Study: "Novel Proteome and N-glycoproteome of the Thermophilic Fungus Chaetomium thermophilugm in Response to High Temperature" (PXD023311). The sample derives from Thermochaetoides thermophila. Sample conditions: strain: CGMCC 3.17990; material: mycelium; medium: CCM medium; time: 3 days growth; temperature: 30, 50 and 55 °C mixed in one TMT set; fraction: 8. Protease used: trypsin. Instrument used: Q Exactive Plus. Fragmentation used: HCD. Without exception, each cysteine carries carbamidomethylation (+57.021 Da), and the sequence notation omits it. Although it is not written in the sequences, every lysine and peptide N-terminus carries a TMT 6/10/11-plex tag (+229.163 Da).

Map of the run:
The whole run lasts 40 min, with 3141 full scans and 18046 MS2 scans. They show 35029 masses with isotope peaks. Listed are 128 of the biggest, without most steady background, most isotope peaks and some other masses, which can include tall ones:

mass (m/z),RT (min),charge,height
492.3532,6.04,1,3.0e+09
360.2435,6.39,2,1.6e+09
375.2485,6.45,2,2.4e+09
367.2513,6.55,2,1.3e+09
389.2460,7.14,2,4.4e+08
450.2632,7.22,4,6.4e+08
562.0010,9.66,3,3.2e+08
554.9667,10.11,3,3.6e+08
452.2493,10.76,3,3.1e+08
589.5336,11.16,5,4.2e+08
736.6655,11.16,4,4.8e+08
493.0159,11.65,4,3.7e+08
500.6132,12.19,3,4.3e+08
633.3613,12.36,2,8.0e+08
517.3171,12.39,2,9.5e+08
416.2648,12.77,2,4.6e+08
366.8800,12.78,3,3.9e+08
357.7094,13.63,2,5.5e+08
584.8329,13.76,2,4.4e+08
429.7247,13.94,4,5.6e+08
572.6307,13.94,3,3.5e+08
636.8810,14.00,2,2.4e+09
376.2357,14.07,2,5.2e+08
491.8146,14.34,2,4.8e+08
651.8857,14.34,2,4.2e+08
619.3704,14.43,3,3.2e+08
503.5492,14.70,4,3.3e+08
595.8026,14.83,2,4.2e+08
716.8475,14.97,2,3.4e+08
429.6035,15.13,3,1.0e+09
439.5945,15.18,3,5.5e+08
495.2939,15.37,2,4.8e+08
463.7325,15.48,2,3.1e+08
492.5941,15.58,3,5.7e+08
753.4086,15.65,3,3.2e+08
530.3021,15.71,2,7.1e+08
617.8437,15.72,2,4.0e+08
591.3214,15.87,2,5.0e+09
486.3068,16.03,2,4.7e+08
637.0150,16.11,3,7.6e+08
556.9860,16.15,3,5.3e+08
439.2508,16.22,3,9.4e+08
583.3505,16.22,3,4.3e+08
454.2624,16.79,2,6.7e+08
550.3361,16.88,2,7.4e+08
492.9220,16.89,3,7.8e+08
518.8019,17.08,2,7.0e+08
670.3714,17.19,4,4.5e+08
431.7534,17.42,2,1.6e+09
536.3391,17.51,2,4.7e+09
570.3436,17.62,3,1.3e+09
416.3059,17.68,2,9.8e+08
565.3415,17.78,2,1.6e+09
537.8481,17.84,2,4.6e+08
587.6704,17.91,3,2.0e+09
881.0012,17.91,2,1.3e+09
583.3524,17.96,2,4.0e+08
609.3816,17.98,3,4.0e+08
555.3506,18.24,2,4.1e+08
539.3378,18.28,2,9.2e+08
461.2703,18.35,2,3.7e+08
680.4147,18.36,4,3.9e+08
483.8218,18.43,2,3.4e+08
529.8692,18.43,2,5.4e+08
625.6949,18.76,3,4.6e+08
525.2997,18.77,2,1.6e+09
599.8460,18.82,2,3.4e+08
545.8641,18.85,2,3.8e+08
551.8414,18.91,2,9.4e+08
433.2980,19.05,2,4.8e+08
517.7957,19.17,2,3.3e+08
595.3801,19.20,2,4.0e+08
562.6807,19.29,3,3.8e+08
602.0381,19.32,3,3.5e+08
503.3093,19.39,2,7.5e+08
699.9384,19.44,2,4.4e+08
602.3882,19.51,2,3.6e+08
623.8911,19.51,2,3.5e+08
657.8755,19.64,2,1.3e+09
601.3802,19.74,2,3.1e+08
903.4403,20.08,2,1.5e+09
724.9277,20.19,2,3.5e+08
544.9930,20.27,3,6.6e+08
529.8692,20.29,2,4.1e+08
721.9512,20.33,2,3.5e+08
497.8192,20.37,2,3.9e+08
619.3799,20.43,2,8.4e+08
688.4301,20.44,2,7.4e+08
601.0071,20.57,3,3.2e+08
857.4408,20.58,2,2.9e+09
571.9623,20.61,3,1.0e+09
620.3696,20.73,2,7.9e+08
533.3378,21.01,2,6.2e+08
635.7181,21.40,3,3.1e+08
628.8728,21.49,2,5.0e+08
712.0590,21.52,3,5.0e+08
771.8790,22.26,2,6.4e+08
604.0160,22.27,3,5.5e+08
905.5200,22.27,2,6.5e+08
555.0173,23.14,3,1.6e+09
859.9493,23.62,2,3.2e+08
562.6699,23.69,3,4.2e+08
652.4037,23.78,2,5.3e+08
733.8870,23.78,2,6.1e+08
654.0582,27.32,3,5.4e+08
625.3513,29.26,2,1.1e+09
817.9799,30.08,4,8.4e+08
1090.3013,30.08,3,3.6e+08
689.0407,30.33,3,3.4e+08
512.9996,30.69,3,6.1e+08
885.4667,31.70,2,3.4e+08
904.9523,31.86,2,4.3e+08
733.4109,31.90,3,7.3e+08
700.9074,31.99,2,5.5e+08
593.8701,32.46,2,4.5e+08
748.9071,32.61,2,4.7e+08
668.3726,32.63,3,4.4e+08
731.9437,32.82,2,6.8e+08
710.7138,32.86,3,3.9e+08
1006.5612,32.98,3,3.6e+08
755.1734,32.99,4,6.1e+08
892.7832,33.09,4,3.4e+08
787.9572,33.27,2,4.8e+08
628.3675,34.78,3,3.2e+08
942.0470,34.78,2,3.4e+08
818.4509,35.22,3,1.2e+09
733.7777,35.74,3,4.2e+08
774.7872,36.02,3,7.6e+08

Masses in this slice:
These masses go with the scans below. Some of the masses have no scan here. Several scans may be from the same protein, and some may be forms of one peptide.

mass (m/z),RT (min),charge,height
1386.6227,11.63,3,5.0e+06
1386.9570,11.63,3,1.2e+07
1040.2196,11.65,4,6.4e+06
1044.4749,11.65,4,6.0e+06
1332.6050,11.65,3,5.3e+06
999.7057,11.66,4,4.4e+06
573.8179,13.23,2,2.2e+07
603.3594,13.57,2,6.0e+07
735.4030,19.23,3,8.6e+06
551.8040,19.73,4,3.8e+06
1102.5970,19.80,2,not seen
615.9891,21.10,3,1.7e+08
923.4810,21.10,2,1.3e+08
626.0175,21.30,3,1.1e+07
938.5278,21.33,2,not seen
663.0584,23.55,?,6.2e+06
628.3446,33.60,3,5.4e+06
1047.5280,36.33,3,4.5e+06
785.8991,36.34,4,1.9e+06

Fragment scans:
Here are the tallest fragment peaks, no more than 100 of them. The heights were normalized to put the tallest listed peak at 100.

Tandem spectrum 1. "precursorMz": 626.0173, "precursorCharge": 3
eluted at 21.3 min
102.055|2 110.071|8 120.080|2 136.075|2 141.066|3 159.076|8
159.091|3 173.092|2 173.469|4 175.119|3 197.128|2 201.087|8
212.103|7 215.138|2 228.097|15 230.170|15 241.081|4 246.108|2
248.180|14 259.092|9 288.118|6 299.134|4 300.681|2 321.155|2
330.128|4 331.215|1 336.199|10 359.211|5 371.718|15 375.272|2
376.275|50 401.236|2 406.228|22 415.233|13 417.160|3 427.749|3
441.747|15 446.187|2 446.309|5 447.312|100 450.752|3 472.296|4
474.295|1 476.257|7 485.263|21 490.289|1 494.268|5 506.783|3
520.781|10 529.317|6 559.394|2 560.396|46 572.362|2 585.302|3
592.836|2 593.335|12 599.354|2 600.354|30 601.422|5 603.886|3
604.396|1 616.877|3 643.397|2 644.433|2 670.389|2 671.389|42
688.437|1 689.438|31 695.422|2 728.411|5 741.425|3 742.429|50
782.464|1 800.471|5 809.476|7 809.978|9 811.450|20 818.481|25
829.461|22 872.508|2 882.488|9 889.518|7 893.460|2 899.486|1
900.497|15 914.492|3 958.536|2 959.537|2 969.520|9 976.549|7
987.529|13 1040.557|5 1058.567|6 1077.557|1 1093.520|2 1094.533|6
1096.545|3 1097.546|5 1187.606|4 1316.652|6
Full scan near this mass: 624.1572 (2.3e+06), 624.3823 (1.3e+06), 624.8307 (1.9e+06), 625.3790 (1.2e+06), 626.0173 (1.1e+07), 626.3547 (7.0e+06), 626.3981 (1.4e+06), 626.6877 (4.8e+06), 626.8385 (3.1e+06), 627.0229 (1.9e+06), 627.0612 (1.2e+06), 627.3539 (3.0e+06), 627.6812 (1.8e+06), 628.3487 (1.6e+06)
Labelled peaks:
ion	m/z
y1 +K	376.28
y2 +A	447.31
y3 +I	560.40
y4 +E	689.44
y5 +E	818.48
y6 +A	889.52
y7 +S	976.55
b1 +E	359.21
b2 +L	472.30
b3 +G	529.32
b4 +A	600.35
b5 +A	671.39
b6 +A	742.43
b7 +S	829.46
b8 +A	900.50
b9 +S	987.53
b10 +A	1058.57
b11 +E	1187.61
b12 +E	1316.65
y5-18	800.47
y7-18	958.54
b7-18	811.45
b8-18	882.49
b9-18	969.52
b10-18	1040.56
a1	331.22
a4	572.36
a5	643.40
a8	872.51
a9	959.54
int AS-18	141.07
int AS	159.08
int AE-28	173.09
int AE	201.09
int SAS-18	228.10
int EE-18	241.08
int SAS	246.11
int EE	259.09
int SAE	288.12
int AEE	330.13
int SAEE	417.16
E immonium	102.06
cleaved tag	230.17
Candidate: ELGAAASASAEEIAK, probability 99%
Source protein: Uncharacterized protein (CTHT_0063150, G0SEB4, Chaetomium thermophilum)

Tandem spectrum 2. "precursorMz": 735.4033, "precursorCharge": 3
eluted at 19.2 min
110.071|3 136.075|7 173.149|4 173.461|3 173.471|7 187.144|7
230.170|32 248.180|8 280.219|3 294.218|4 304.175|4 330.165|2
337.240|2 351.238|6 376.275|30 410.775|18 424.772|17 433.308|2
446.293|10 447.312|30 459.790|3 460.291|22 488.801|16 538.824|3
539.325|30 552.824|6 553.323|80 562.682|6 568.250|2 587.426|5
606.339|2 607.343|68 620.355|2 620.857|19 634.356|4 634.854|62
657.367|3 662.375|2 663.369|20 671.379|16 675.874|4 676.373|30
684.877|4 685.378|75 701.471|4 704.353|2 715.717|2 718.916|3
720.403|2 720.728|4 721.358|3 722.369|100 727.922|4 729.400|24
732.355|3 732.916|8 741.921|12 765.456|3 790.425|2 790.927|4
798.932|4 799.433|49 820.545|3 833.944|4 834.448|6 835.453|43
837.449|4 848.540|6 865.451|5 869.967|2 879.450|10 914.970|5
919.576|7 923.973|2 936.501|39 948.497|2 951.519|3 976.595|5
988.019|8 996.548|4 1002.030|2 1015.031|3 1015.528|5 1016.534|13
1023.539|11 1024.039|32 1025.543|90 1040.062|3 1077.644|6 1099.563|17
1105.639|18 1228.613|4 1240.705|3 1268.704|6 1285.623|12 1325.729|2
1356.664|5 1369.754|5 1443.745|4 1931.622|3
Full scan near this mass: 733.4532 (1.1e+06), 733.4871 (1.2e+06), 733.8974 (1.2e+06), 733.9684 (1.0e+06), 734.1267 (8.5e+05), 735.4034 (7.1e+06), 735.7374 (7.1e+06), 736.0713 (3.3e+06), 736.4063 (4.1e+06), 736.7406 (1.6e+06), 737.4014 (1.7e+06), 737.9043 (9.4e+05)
Labelled peaks:
ion	m/z
y1 +K	376.28
y2 +A	447.31
y3 +C	607.34
y3(2+)	304.18
y4 +D	722.37
y5 +I	835.45
y6 +T	936.50
y7 +Y	1099.56
y8 +Q[Deamidated]	1228.61
y9 +G	1285.62
y10 +A	1356.66
b1 +K	587.43
b1(2+)	294.22
b2 +N	701.47
b2(2+)	351.24
b3 +F	848.54
b3(2+)	424.77
b4 +A	919.58
b4(2+)	460.29
b5 +G	976.60
b5(2+)	488.80
b6 +Q[Deamidated]	1105.64
b6(2+)	553.32
b7 +Y	1268.70
b7(2+)	634.85
b8 +T	1369.75
b8(2+)	685.38
b9(2+) +I	741.92
b10(2+) +D	799.43
b11(2+) +C	879.45
b12(2+) +A	914.97
y4-18	704.35
b8-18(2+)	676.37
b9-18(2+)	732.92
b10-18(2+)	790.43
b10-17(2+)	790.93
a3	820.55
a6	1077.64
a7	1240.71
precursor-18(3+)	729.40
int TID	330.17
Y immonium	136.08
cleaved tag	230.17
Candidate: KNFAGQ[Deamidated]YTIDCAK, probability 99%
Source protein: Aspartic-type endopeptidase-like protein (CTHT_0016370, G0S288, Chaetomium thermophilum)

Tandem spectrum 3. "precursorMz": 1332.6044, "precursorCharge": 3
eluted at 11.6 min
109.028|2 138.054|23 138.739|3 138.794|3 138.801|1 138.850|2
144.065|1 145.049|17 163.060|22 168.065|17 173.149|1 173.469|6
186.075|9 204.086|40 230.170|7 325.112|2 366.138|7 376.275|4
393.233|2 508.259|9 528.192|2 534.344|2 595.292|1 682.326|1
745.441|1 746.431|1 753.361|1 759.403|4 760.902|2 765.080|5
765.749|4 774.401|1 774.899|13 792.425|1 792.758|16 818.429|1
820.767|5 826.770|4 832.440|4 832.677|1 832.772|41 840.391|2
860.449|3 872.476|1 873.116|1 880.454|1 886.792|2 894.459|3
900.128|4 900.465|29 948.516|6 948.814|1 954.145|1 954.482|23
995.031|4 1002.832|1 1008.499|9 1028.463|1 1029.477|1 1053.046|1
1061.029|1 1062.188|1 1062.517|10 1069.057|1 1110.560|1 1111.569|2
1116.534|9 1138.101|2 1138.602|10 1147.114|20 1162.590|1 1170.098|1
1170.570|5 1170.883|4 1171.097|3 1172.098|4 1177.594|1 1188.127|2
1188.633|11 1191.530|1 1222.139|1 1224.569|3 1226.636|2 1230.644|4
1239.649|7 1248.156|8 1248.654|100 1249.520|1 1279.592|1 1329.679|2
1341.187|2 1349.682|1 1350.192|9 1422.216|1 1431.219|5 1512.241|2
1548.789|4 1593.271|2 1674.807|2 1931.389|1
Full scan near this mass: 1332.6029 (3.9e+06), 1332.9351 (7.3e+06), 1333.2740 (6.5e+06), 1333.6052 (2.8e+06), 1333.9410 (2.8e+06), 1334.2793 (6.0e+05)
Labelled peaks:
ion	m/z
y1 +K	376.28
y3 +GT	534.34
y5 +PN	745.44
b1 +Y	393.23
b2 +D	508.26
b3 +S	595.29
b4 +S	682.33
b5 +A	753.36
b6 +S	840.39
b8 +ST	1028.46
b9 +Y	1191.53
b10 +K	1548.79
b10(2+)	774.90
b12(2+) +PN	880.45
ox HexNAc fragment	138.05
ox HexNAc fragment	144.07
ox HexNAc-2H2O	168.07
ox HexNAc-H2O	186.08
ox HexNAc	204.09
ox HexHexNAc	366.14
ox Hex2HexNAc	528.19
Y0(3+)	765.08
Y1(3+)	832.77
Y2(3+)	900.47
Y3(3+)	954.48
Y4(3+)	1008.50
Y5(3+)	1062.52
Y0(2+)	1147.11
Y1(2+)	1248.65
Y2(2+)	1350.19
Y3(2+)	1431.22
Y4(2+)	1512.24
Y5(2+)	1593.27
cleaved tag	230.17
Candidate: YDSSASSTYKPN[Glycan:HexNAc2Hex8]GTK, probability 90%
Source protein: Aspartic-type endopeptidase-like protein (CTHT_0016370, G0S288, Chaetomium thermophilum)

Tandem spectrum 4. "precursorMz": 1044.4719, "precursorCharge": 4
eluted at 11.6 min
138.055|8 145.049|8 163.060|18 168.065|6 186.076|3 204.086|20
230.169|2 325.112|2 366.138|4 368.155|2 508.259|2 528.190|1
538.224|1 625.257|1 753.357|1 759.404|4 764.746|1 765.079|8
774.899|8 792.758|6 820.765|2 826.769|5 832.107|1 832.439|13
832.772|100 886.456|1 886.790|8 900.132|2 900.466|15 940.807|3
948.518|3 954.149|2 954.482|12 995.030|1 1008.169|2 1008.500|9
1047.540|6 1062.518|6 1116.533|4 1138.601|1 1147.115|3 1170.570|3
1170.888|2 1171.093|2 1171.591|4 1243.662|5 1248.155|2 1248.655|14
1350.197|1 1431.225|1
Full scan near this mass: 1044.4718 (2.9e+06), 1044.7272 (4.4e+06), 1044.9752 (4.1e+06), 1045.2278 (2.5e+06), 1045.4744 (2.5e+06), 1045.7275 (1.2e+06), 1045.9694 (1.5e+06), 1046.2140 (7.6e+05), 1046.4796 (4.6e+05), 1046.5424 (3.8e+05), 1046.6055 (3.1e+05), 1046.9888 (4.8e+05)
Labelled peaks:
ion	m/z
b2 +YD	508.26
b5 +SSA	753.36
b10(2+)	774.90
ox HexNAc fragment	138.06
ox HexNAc-2H2O	168.07
ox HexNAc-H2O	186.08
ox HexNAc	204.09
ox HexHexNAc	366.14
ox Hex2HexNAc	528.19
Y0(3+)	765.08
Y1(3+)	832.77
Y2(3+)	900.47
Y3(3+)	954.48
Y4(3+)	1008.50
Y5(3+)	1062.52
Y0(2+)	1147.12
Y1(2+)	1248.66
Y2(2+)	1350.20
Y3(2+)	1431.23
cleaved tag	230.17
Candidate: YDSSASSTYKPNGTK, glycosylated (about 1882 Da of glycan, composition uncertain), probability 90%
Source protein: Aspartic-type endopeptidase-like protein (CTHT_0016370, G0S288, Chaetomium thermophilum)

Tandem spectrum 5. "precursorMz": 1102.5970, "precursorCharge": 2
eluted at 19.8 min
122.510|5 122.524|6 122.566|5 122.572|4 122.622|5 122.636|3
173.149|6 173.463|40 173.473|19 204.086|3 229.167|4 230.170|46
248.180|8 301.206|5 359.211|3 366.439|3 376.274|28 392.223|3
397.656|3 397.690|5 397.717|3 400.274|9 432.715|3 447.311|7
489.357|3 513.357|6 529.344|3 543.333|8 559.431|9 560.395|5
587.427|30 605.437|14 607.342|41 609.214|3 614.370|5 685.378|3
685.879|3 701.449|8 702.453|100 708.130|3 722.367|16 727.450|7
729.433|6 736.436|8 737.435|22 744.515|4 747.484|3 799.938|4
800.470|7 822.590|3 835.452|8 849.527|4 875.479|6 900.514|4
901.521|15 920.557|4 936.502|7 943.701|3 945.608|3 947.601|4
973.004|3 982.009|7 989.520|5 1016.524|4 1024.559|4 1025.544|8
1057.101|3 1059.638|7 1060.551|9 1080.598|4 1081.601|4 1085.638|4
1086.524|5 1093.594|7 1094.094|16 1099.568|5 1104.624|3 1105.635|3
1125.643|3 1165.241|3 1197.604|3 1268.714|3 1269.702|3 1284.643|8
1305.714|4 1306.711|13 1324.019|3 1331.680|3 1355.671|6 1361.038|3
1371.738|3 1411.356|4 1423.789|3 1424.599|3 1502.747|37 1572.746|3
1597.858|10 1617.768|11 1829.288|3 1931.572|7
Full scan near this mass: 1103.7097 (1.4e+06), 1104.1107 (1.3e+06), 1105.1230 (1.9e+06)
The same neutral mass as scan 2, in a different charge state. A modification may sit on another residue here, which would move the fragments between the two sites. Shared peaks include scan 2's b8(2+), y1, y2, y3, y4, y5, y6 and y7.
Labelled peaks:
ion	m/z
y1 +K	376.27
y2 +A	447.31
y3 +C	607.34
y4 +D	722.37
y5 +I	835.45
y6 +T	936.50
y7 +Y	1099.57
y9 +GQ	1284.64
y10 +A	1355.67
y11 +F	1502.75
y12 +N[Deamidated]	1617.77
b1 +K	587.43
b2 +N[Deamidated]	702.45
b3 +F	849.53
b4 +A	920.56
b6 +GQ	1105.64
b8(2+) +YT	685.38
b10 +ID	1597.86
a1	559.43
precursor-18(2+)	1093.59
precursor-17(2+)	1094.09
cleaved tag	230.17
b8(2+) iso1	685.88
Candidate: KN[Deamidated]FAGQYTIDCAK, probability 99%
Source protein: Aspartic-type endopeptidase-like protein (CTHT_0016370, G0S288, Chaetomium thermophilum)

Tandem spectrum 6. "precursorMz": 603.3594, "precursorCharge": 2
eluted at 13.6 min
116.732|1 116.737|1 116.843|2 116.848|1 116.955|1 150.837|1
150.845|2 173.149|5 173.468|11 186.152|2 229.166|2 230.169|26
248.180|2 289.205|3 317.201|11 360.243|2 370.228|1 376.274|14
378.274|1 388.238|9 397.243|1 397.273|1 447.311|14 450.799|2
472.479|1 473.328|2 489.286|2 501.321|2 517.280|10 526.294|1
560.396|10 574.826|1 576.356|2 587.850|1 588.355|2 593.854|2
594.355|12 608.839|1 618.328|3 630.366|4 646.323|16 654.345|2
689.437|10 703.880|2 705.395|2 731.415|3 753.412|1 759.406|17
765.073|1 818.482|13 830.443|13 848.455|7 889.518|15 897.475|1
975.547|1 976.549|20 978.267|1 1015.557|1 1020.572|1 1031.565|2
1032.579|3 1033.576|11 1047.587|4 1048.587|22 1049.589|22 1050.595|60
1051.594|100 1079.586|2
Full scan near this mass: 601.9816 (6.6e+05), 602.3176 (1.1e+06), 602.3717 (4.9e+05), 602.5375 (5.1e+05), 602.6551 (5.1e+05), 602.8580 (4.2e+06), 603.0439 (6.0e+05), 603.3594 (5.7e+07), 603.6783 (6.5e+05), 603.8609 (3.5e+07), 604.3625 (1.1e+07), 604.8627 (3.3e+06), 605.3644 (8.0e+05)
Relative to scan 1, the neutral mass is about 670.33 Da lighter. Shared peaks include that scan's y1, y2, y3, y4, y5 and y6. Moved by the same mass: scan 1's b9 to 317.20 (b1 here), b10 to 388.24 (b2 here), b11 to 517.28 (b3 here), b12 to 646.32 (b4 here).
Labelled peaks:
ion	m/z
y1 +K	376.27
y2 +A	447.31
y3 +I	560.40
y4 +E	689.44
y5 +E	818.48
y6 +A	889.52
b1 +S	317.20
b2 +A	388.24
b3 +E	517.28
b4 +E	646.32
b5 +I	759.41
b6 +A	830.44
b2-18	370.23
a1	289.21
a2	360.24
a3	489.29
a4	618.33
a5	731.42
precursor-18(2+)	594.36
cleaved tag	230.17
Candidate: SAEEIAK, probability 80% or SAEELAK, probability 5%
Leucine and isoleucine cannot be told apart here.
Source protein: Uncharacterized protein (CTHT_0063150, G0SEB4, Chaetomium thermophilum)

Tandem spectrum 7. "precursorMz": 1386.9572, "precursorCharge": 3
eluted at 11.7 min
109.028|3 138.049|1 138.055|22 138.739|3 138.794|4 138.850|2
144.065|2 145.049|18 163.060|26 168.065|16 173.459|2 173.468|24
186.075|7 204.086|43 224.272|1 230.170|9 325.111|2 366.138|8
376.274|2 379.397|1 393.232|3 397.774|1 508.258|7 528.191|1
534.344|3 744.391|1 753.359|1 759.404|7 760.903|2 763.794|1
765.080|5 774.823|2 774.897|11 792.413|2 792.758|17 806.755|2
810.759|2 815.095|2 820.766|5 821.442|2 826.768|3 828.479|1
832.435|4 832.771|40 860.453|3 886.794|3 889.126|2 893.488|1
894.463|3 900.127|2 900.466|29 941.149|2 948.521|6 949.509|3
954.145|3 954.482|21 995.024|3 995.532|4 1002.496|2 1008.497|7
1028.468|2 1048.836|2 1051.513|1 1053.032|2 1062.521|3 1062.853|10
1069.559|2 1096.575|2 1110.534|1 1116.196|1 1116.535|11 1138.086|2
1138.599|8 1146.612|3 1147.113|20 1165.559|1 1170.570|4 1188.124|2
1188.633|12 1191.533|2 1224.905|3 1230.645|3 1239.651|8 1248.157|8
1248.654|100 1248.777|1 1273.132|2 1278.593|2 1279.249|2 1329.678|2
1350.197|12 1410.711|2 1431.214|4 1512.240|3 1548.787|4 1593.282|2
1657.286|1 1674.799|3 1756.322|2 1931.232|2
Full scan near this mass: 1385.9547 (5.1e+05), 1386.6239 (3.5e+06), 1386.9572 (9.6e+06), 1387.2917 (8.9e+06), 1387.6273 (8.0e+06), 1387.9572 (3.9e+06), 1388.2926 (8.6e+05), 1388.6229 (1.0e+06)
Labelled peaks:
ion	m/z
y1 +K	376.27
y3 +GT	534.34
y13(2+)	893.49
b1 +Y	393.23
b2 +D	508.26
b5 +SSA	753.36
b8 +SST	1028.47
b9 +Y	1191.53
b10 +K	1548.79
b10(2+)	774.90
ox HexNAc fragment	138.06
ox HexNAc fragment	144.07
ox HexNAc-2H2O	168.07
ox HexNAc-H2O	186.08
ox HexNAc	204.09
ox HexHexNAc	366.14
ox Hex2HexNAc	528.19
Y0(3+)	765.08
Y1(3+)	832.77
Y2(3+)	900.47
Y3(3+)	954.48
Y4(3+)	1008.50
Y5(3+)	1062.52
Y0(2+)	1147.11
Y1(2+)	1248.65
Y2(2+)	1350.20
Y3(2+)	1431.21
Y4(2+)	1512.24
Y5(2+)	1593.28
cleaved tag	230.17
Y5(3+) iso1	1062.85
Candidate: YDSSASSTYKPN[Glycan:HexNAc2Hex9]GTK selected as M+1, probability 90%
Source protein: Aspartic-type endopeptidase-like protein (CTHT_0016370, G0S288, Chaetomium thermophilum)

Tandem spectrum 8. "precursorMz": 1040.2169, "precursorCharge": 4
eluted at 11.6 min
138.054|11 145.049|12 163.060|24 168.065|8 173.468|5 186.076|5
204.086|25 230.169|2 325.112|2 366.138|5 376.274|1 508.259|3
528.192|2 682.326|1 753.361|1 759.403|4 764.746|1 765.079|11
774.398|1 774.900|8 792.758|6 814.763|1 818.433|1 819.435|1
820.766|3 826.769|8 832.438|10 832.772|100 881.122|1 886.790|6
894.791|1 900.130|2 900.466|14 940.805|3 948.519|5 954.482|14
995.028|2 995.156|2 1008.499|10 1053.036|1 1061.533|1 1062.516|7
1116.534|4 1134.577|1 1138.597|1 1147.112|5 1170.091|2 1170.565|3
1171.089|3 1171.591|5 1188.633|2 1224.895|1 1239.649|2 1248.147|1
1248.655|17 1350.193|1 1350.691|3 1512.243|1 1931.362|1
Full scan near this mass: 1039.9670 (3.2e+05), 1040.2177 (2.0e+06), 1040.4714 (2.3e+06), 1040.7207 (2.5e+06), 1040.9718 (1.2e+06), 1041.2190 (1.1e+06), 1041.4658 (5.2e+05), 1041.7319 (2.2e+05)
Labelled peaks:
ion	m/z
y1 +K	376.27
b2 +YD	508.26
b4 +SS	682.33
b5 +A	753.36
b10(2+)	774.90
ox HexNAc fragment	138.05
ox HexNAc-2H2O	168.07
ox HexNAc-H2O	186.08
ox HexNAc	204.09
ox HexHexNAc	366.14
ox Hex2HexNAc	528.19
Y0(3+)	765.08
Y1(3+)	832.77
Y2(3+)	900.47
Y3(3+)	954.48
Y4(3+)	1008.50
Y5(3+)	1062.52
Y0(2+)	1147.11
Y1(2+)	1248.66
Y2(2+)	1350.19
Y4(2+)	1512.24
cleaved tag	230.17
Y2(2+) iso1	1350.69
Candidate: YDSSASSTYKPN[Glycan:HexNAc2Hex9]GTK, probability 90%
Source protein: Aspartic-type endopeptidase-like protein (CTHT_0016370, G0S288, Chaetomium thermophilum)

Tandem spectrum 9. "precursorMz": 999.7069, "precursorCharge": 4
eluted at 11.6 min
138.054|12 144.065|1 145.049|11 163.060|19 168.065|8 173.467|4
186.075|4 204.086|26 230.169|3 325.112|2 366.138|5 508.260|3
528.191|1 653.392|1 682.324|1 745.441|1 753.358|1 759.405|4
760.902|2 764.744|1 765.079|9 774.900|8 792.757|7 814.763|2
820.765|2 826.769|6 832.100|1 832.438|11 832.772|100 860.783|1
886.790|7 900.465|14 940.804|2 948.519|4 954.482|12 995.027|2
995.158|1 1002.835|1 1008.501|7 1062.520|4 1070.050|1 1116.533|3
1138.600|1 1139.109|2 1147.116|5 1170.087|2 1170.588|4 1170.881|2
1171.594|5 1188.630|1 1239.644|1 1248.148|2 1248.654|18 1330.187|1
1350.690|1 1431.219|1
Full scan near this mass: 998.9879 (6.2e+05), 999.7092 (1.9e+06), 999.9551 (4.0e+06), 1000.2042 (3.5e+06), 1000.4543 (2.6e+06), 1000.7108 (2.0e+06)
Labelled peaks:
ion	m/z
y5	745.44
b2 +YD	508.26
b4 +SS	682.32
b5 +A	753.36
b10(2+)	774.90
ox HexNAc fragment	138.05
ox HexNAc fragment	144.07
ox HexNAc-2H2O	168.07
ox HexNAc-H2O	186.08
ox HexNAc	204.09
ox HexHexNAc	366.14
ox Hex2HexNAc	528.19
Y0(3+)	765.08
Y1(3+)	832.77
Y2(3+)	900.47
Y3(3+)	954.48
Y4(3+)	1008.50
Y5(3+)	1062.52
Y0(2+)	1147.12
Y1(2+)	1248.65
Y3(2+)	1431.22
cleaved tag	230.17
Candidate: YDSSASSTYKPN[Glycan:HexNAc2Hex8]GTK, probability 90%
Source protein: Aspartic-type endopeptidase-like protein (CTHT_0016370, G0S288, Chaetomium thermophilum)

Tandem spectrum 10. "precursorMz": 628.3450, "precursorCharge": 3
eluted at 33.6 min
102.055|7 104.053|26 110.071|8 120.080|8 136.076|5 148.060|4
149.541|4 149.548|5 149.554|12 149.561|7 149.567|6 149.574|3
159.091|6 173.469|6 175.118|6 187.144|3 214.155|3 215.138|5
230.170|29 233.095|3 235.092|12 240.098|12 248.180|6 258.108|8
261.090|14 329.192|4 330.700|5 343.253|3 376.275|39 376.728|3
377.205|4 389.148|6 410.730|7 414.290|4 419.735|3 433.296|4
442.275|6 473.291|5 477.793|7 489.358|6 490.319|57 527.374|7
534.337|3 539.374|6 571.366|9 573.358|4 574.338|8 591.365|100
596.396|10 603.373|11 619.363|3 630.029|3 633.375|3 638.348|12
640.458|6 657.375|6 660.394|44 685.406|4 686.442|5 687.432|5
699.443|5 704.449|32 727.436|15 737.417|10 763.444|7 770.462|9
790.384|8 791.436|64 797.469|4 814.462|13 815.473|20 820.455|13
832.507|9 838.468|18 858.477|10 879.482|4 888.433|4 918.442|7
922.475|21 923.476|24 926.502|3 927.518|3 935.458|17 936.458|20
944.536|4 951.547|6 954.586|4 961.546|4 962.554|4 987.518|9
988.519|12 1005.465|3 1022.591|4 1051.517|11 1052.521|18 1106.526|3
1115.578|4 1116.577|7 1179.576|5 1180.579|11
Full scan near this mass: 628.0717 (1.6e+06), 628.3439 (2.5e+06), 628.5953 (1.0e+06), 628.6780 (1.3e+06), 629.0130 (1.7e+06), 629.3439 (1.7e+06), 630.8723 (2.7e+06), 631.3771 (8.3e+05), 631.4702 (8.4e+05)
Labelled peaks:
ion	m/z
y1 +K	376.28
y2 +N	490.32
y3 +T	591.37
y4 +L	704.45
y5 +Q	832.51
y6 +E	961.55
b1 +M[Oxidation]	377.21
b3 +LL	603.37
b4 +G	660.39
b5 +M	791.44
b6 +M	922.48
b7 +E	1051.52
b8 +Q	1179.58
y2-17	473.29
y3-18	573.36
y3-17	574.34
y4-18	686.44
b3-64	539.37
b4-64	596.40
b5-64	727.44
b6-64	858.48
b7-64	987.52
b8-64	1115.58
a5	763.44
int LT-28	187.14
int LT	215.14
int ME-28	233.10
int EQ-18	240.10
int EQ	258.11
int ME	261.09
int MEQ	389.15
E immonium	102.06
M immonium	104.05
cleaved tag	230.17
b6 iso1	923.48
y6 iso1	962.55
Candidate: M[Oxidation]LLGMMEQLTNK, probability 99%
Source protein: Uncharacterized protein (CTHT_0063150, G0SEB4, Chaetomium thermophilum)

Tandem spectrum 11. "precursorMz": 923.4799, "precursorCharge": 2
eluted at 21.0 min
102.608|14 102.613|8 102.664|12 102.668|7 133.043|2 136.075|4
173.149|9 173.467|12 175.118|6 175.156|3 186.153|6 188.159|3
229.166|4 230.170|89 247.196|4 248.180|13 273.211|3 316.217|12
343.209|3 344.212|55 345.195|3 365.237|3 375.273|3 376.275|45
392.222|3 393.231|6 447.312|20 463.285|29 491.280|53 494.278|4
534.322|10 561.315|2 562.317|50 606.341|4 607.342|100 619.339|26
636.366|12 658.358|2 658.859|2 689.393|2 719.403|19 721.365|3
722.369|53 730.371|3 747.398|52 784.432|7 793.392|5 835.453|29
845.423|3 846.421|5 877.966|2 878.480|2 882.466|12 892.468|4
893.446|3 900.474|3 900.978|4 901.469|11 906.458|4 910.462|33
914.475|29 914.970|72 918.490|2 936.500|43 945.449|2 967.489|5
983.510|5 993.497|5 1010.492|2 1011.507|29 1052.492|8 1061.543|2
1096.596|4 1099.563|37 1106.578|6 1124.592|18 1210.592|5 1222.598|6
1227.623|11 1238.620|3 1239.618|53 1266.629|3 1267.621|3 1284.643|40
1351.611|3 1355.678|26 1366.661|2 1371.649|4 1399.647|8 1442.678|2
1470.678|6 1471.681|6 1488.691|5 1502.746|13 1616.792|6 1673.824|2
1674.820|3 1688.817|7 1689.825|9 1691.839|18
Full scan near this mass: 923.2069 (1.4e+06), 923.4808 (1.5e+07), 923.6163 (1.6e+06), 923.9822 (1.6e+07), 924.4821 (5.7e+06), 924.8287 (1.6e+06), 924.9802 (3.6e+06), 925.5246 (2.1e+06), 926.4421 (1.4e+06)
Compared with scan 5, this peptide measures about 358.23 Da lighter. Shared peaks include scan 5's y3, y4, y5, y6, y7, y9, y10 and y11. Moved by the same mass: scan 5's b2 to 344.21 (b1 here), b3 to 491.28 (b2 here), b4 to 562.32 (b3 here), b6 to 747.40 (b5 here), b10 to 1239.62 (b9 here).
Labelled peaks:
ion	m/z
y1 +K	376.28
y2 +A	447.31
y3 +C	607.34
y4 +D	722.37
y5 +I	835.45
y6 +T	936.50
y7 +Y	1099.56
y8 +Q	1227.62
y9 +G	1284.64
y10 +A	1355.68
y11 +F	1502.75
b1 +N	344.21
b2 +F	491.28
b3 +A	562.32
b4 +G	619.34
b5 +Q	747.40
b6 +Y	910.46
b7 +T	1011.51
b8 +I	1124.59
b9 +D	1239.62
b10 +C	1399.65
b11 +A	1470.68
y6-18	918.49
y8-17	1210.59
y9-18	1266.63
y9-17	1267.62
b5-17	730.37
b7-18	993.50
b8-18	1106.58
b9-17	1222.60
a1	316.22
a2	463.29
a3	534.32
a5	719.40
a6	882.47
a7	983.51
a8	1096.60
a10	1371.65
precursor-18(2+)	914.48
precursor-17(2+)	914.97
C(cam) immonium	133.04
Y immonium	136.08
cleaved tag	230.17
b11 iso1	1471.68
Candidate: NFAGQYTIDCAK, probability 99%
Source protein: Aspartic-type endopeptidase-like protein (CTHT_0016370, G0S288, Chaetomium thermophilum)

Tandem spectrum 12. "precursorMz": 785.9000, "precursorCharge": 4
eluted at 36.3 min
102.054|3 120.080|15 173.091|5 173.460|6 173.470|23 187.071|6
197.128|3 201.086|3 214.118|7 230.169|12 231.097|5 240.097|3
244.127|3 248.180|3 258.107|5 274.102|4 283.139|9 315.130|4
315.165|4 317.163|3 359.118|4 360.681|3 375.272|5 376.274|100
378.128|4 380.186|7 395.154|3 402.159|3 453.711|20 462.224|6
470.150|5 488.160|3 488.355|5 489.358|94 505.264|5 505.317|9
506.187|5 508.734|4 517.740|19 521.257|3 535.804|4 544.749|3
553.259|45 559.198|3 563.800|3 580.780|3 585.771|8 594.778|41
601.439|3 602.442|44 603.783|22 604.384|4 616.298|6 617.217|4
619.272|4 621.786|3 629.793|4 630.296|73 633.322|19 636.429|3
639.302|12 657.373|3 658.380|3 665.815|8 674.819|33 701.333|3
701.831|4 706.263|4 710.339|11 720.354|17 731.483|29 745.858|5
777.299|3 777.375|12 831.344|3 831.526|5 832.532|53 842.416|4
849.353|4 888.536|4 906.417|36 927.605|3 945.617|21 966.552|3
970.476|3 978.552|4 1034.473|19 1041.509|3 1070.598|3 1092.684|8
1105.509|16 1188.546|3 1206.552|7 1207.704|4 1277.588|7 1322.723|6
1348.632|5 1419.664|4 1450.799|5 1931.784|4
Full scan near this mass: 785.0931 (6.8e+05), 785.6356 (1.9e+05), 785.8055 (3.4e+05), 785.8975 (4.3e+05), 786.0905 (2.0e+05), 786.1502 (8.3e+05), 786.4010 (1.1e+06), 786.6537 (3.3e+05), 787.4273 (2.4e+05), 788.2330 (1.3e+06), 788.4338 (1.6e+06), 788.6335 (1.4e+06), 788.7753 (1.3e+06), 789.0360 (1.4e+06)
Labelled peaks:
ion	m/z
y1 +K	376.27
y2 +L	489.36
y3 +L	602.44
y4 +E	731.48
y5 +T	832.53
y6 +L	945.62
y7 +F	1092.68
y8 +D	1207.70
y9 +D	1322.72
y11 +GA	1450.80
b2 +M[Oxidation]Q	505.26
b3 +Q	633.32
b4 +S	720.35
b5 +G	777.38
b6 +E	906.42
b7 +Q	1034.47
b8 +A	1105.51
b9 +T	1206.55
b10 +A	1277.59
b11 +A	1348.63
b12 +A	1419.66
y6-18	927.61
b3-17	616.30
b6-64	842.42
b7-64	970.48
b8-64	1041.51
b9-18	1188.55
int AT	173.09
int GE	187.07
int AE	201.09
int AAA	214.12
int TE	231.10
int EQ-18	240.10
int ATA	244.13
int EQ	258.11
int SGE	274.10
int GEQ	315.13
int ATAA	315.17
int GADD	359.12
int DDF	378.13
int QSGE	402.16
E immonium	102.05
F immonium	120.08
cleaved tag	230.17
Candidate: M[Oxidation]QQSGEQATAAAAAEGADDFLTELLK, probability 99%
Source protein: Uncharacterized protein (CTHT_0063150, G0SEB4, Chaetomium thermophilum)

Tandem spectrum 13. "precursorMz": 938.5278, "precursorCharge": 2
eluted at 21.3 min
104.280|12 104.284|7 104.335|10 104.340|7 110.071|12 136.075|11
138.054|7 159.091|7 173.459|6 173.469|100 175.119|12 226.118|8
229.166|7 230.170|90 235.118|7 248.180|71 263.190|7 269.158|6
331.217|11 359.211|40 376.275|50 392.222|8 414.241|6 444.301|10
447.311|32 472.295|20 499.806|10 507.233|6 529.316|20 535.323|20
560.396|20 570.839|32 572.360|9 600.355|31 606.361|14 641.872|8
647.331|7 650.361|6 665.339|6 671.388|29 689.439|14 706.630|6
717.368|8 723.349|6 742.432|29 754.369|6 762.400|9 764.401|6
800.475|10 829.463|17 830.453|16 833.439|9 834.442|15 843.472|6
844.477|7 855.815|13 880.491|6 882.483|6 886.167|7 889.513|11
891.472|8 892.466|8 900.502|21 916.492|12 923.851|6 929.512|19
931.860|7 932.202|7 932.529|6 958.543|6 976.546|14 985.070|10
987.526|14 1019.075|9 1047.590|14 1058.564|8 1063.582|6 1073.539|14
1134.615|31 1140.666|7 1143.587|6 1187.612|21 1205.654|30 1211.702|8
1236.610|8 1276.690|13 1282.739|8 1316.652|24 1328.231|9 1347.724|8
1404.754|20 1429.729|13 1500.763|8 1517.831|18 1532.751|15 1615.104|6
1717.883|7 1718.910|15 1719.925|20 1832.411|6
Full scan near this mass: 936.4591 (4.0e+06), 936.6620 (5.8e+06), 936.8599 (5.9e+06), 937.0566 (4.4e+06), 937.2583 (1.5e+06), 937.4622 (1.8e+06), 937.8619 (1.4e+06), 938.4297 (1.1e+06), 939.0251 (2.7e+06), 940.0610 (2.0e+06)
Same neutral mass as scan 1, at another charge and at about the same time. Recurring here: scan 1's b11, b12, y1, y2, y3, y4, y6 and y7.
Labelled peaks:
ion	m/z
y1 +K	376.28
y2 +A	447.31
y3 +I	560.40
y4 +E	689.44
y6 +AE	889.51
y7 +S	976.55
y8 +A	1047.59
y9 +S	1134.62
y10 +A	1205.65
y11 +A	1276.69
y12 +A	1347.72
y13 +G	1404.75
y14 +L	1517.83
b1 +E	359.21
b2 +L	472.30
b3 +G	529.32
b4 +A	600.36
b5 +A	671.39
b6 +A	742.43
b7 +S	829.46
b8 +A	900.50
b9 +S	987.53
b10 +A	1058.56
b11 +E	1187.61
b12 +E	1316.65
b13 +I	1429.73
b14 +A	1500.76
y5-18	800.48
y7-18	958.54
b8-18	882.48
a1	331.22
a2	444.30
a4	572.36
precursor-18(2+)	929.51
cleaved tag	230.17
Candidate: ELGAAASASAEEIAK, probability 90%
Source protein: Uncharacterized protein (CTHT_0063150, G0SEB4, Chaetomium thermophilum)

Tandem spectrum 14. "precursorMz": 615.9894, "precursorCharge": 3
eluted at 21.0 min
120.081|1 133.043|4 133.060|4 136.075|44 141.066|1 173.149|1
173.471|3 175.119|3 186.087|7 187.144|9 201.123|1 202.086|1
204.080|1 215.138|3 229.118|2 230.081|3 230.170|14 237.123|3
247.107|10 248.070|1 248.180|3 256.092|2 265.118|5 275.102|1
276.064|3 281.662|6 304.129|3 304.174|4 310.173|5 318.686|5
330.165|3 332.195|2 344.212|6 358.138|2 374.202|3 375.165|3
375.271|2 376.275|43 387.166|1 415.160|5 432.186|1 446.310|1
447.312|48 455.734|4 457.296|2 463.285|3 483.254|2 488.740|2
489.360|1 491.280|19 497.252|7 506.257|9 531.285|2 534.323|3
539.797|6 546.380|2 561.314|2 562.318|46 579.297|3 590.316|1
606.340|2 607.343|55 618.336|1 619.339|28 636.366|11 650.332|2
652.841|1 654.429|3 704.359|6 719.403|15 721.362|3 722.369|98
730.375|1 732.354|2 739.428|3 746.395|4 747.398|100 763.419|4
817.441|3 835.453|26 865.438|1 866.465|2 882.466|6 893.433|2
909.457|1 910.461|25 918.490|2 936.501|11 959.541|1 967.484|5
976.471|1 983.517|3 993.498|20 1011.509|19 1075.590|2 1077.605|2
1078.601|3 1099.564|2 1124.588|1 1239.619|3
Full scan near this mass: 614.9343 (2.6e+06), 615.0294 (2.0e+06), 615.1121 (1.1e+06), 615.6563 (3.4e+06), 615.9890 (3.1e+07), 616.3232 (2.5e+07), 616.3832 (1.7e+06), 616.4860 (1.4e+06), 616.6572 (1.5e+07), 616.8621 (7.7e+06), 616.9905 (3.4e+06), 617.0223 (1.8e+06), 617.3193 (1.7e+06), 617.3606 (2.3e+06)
Same neutral mass as scan 11, at another charge and at about the same time. Recurring here: that scan's b9, y1, y2, y3, y4, y5, y6 and y7.
Labelled peaks:
ion	m/z
y1 +K	376.28
y2 +A	447.31
y3 +C	607.34
y3(2+)	304.17
y4 +D	722.37
y5 +I	835.45
y6 +T	936.50
y7 +Y	1099.56
b1 +N	344.21
b2 +F	491.28
b3 +A	562.32
b4 +G	619.34
b5 +Q	747.40
b6 +Y	910.46
b7 +T	1011.51
b8 +I	1124.59
b9 +D	1239.62
y3-17	590.32
y4-18	704.36
y5-18	817.44
y6-18	918.49
b5-17	730.38
b6-17	893.43
b7-18	993.50
a2	463.29
a3	534.32
a5	719.40
a6	882.47
a7	983.52
int GQ	186.09
int TI-28	187.14
int ID-28	201.12
int TI	215.14
int ID	229.12
int YT-28	237.12
int YT-18	247.11
int DC-28	248.07
int YT	265.12
int DC	276.06
int TID	330.17
int QYTI	506.26
F immonium	120.08
C(cam) immonium	133.04
Y immonium	136.08
cleaved tag	230.17
Candidate: NFAGQYTIDCAK, probability 99%
Source protein: Aspartic-type endopeptidase-like protein (CTHT_0016370, G0S288, Chaetomium thermophilum)

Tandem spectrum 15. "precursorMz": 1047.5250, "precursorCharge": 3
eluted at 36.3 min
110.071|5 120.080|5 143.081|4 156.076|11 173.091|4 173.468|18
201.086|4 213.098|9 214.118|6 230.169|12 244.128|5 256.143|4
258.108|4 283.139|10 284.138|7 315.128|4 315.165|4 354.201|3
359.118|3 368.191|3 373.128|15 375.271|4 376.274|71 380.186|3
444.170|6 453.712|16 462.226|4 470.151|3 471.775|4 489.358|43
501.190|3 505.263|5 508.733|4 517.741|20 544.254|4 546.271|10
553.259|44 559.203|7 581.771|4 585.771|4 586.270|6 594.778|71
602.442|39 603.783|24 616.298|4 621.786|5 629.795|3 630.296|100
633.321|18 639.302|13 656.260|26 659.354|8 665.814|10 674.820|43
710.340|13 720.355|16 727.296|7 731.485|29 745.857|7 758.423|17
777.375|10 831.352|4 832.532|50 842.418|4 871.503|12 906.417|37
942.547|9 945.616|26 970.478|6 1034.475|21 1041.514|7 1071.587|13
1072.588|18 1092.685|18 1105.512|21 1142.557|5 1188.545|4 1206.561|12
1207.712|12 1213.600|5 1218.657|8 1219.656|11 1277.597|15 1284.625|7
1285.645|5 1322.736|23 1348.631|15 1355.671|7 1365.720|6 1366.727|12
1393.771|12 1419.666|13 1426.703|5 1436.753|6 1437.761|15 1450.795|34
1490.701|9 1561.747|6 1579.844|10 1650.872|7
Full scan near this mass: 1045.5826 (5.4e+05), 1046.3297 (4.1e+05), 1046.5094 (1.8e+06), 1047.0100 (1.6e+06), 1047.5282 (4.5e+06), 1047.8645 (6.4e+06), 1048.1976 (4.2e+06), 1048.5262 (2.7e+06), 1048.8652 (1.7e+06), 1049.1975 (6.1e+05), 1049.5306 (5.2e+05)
Same neutral mass as scan 12, in a different charge state and at about the same time. Recurring here: that scan's y3, y4, y5, y6, y7, y8, y9 and y11.
Labelled peaks:
ion	m/z
y1 +K	376.27
y2 +L	489.36
y3 +L	602.44
y4 +E	731.49
y5 +T	832.53
y6 +L	945.62
y7 +F	1092.69
y8 +D	1207.71
y9 +D	1322.74
y10 +A	1393.77
y11 +G	1450.80
y12 +E	1579.84
y13 +A	1650.87
b2 +M[Oxidation]Q	505.26
b3 +Q	633.32
b4 +S	720.36
b5 +G	777.38
b6 +E	906.42
b7 +Q	1034.48
b8 +A	1105.51
b9 +T	1206.56
b10 +A	1277.60
b11 +A	1348.63
b12 +A	1419.67
b13 +A	1490.70
b14 +A	1561.75
b3-17	616.30
b6-64	842.42
b7-64	970.48
b8-64	1041.51
b9-64	1142.56
b9-18	1188.55
b10-64	1213.60
b12-64	1355.67
b13-64	1426.70
int AA	143.08
int AT	173.09
int AE	201.09
int AAA	214.12
int ATA	244.13
int EQ	258.11
int GEQ	315.13
int ATAA	315.17
int GADD	359.12
F immonium	120.08
cleaved tag	230.17
Candidate: M[Oxidation]QQSGEQATAAAAAEGADDFLTELLK, probability 99%
Source protein: Uncharacterized protein (CTHT_0063150, G0SEB4, Chaetomium thermophilum)

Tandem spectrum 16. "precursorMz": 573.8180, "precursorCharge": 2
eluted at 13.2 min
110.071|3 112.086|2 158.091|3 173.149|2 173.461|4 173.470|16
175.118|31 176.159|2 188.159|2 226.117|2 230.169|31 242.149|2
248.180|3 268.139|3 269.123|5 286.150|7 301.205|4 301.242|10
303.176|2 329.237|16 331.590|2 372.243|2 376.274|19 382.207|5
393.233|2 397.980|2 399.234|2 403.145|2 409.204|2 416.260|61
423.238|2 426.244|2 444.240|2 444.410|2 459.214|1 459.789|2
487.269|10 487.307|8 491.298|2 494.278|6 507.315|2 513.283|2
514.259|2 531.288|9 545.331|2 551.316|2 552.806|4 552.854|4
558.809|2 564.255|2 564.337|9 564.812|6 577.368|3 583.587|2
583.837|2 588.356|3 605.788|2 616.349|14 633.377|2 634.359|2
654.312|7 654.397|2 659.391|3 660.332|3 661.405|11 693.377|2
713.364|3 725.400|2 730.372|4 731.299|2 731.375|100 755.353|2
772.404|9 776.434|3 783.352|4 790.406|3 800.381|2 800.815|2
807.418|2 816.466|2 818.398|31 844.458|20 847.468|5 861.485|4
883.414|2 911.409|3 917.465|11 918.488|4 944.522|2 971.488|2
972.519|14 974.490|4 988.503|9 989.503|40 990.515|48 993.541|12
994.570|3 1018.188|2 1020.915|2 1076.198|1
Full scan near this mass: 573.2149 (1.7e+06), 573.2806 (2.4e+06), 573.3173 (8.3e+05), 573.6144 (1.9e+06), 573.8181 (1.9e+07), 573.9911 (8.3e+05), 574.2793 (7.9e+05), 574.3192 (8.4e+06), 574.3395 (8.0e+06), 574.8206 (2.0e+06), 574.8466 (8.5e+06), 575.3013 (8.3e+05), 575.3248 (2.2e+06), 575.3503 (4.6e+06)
Labelled peaks:
ion	m/z
y1 +R	175.12
y2 +Q	303.18
y3 +L	416.26
y4 +D	531.29
y5 +E	660.33
y7 +SA	818.40
b1 +V	329.24
b3 +SA	487.31
b4 +E	616.35
b5 +D	731.38
b6 +L	844.46
b7 +Q	972.52
y1-17	158.09
y2-17	286.15
y3-17	399.23
y4-17	514.26
y7-18	800.38
b5-18	713.36
a1	301.24
a4	588.36
a6	816.47
a7	944.52
precursor-18(2+)	564.81
int LQ	242.15
int SAED	403.15
R-17 immonium	112.09
cleaved tag	230.17
Candidate: VSAEDLQR, probability 95%
Source protein: Uncharacterized protein (CTHT_0063150, G0SEB4, Chaetomium thermophilum)

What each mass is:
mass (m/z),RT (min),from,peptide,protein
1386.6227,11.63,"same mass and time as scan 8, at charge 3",YDSSASSTYKPN[Glycan:HexNAc2Hex9]GTK,Aspartic-type endopeptidase-like protein (G0S288)
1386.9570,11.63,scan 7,YDSSASSTYKPN[Glycan:HexNAc2Hex9]GTK selected as M+1,Aspartic-type endopeptidase-like protein (G0S288)
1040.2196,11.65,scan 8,YDSSASSTYKPN[Glycan:HexNAc2Hex9]GTK,Aspartic-type endopeptidase-like protein (G0S288)
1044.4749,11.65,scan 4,"YDSSASSTYKPNGTK with an N-glycan of about 1882 Da, composition not settled",Aspartic-type endopeptidase-like protein (G0S288)
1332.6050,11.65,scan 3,YDSSASSTYKPN[Glycan:HexNAc2Hex8]GTK,Aspartic-type endopeptidase-like protein (G0S288)
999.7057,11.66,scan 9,YDSSASSTYKPN[Glycan:HexNAc2Hex8]GTK,Aspartic-type endopeptidase-like protein (G0S288)
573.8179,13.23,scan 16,VSAEDLQR,Uncharacterized protein (G0SEB4)
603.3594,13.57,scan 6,SAEEIAK (I or L uncertain),Uncharacterized protein (G0SEB4)
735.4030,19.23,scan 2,KNFAGQ[Deamidated]YTIDCAK,Aspartic-type endopeptidase-like protein (G0S288)
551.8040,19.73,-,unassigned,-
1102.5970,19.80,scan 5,KN[Deamidated]FAGQYTIDCAK,Aspartic-type endopeptidase-like protein (G0S288)
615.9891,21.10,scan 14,NFAGQYTIDCAK,Aspartic-type endopeptidase-like protein (G0S288)
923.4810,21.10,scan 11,NFAGQYTIDCAK,Aspartic-type endopeptidase-like protein (G0S288)
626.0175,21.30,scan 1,ELGAAASASAEEIAK,Uncharacterized protein (G0SEB4)
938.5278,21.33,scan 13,ELGAAASASAEEIAK,Uncharacterized protein (G0SEB4)
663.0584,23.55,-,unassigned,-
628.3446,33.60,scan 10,M[Oxidation]LLGMMEQLTNK,Uncharacterized protein (G0SEB4)
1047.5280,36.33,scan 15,M[Oxidation]QQSGEQATAAAAAEGADDFLTELLK,Uncharacterized protein (G0SEB4)
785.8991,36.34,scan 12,M[Oxidation]QQSGEQATAAAAAEGADDFLTELLK,Uncharacterized protein (G0SEB4)

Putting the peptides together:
- Scans 1, 6, 10, 12, 13, 15 and 16: 5 peptides of Uncharacterized protein (CTHT_0063150, G0SEB4, Chaetomium thermophilum). These scans cover residues 149-163, 205-230, 249-260 and 285-292 of its 361 residues.
- Scans 2, 3, 4, 5, 7, 8, 9, 11 and 14: 3 peptides of Aspartic-type endopeptidase-like protein (CTHT_0016370, G0S288, Chaetomium thermophilum). These scans cover residues 128-142 and 309-321 of its 396 residues.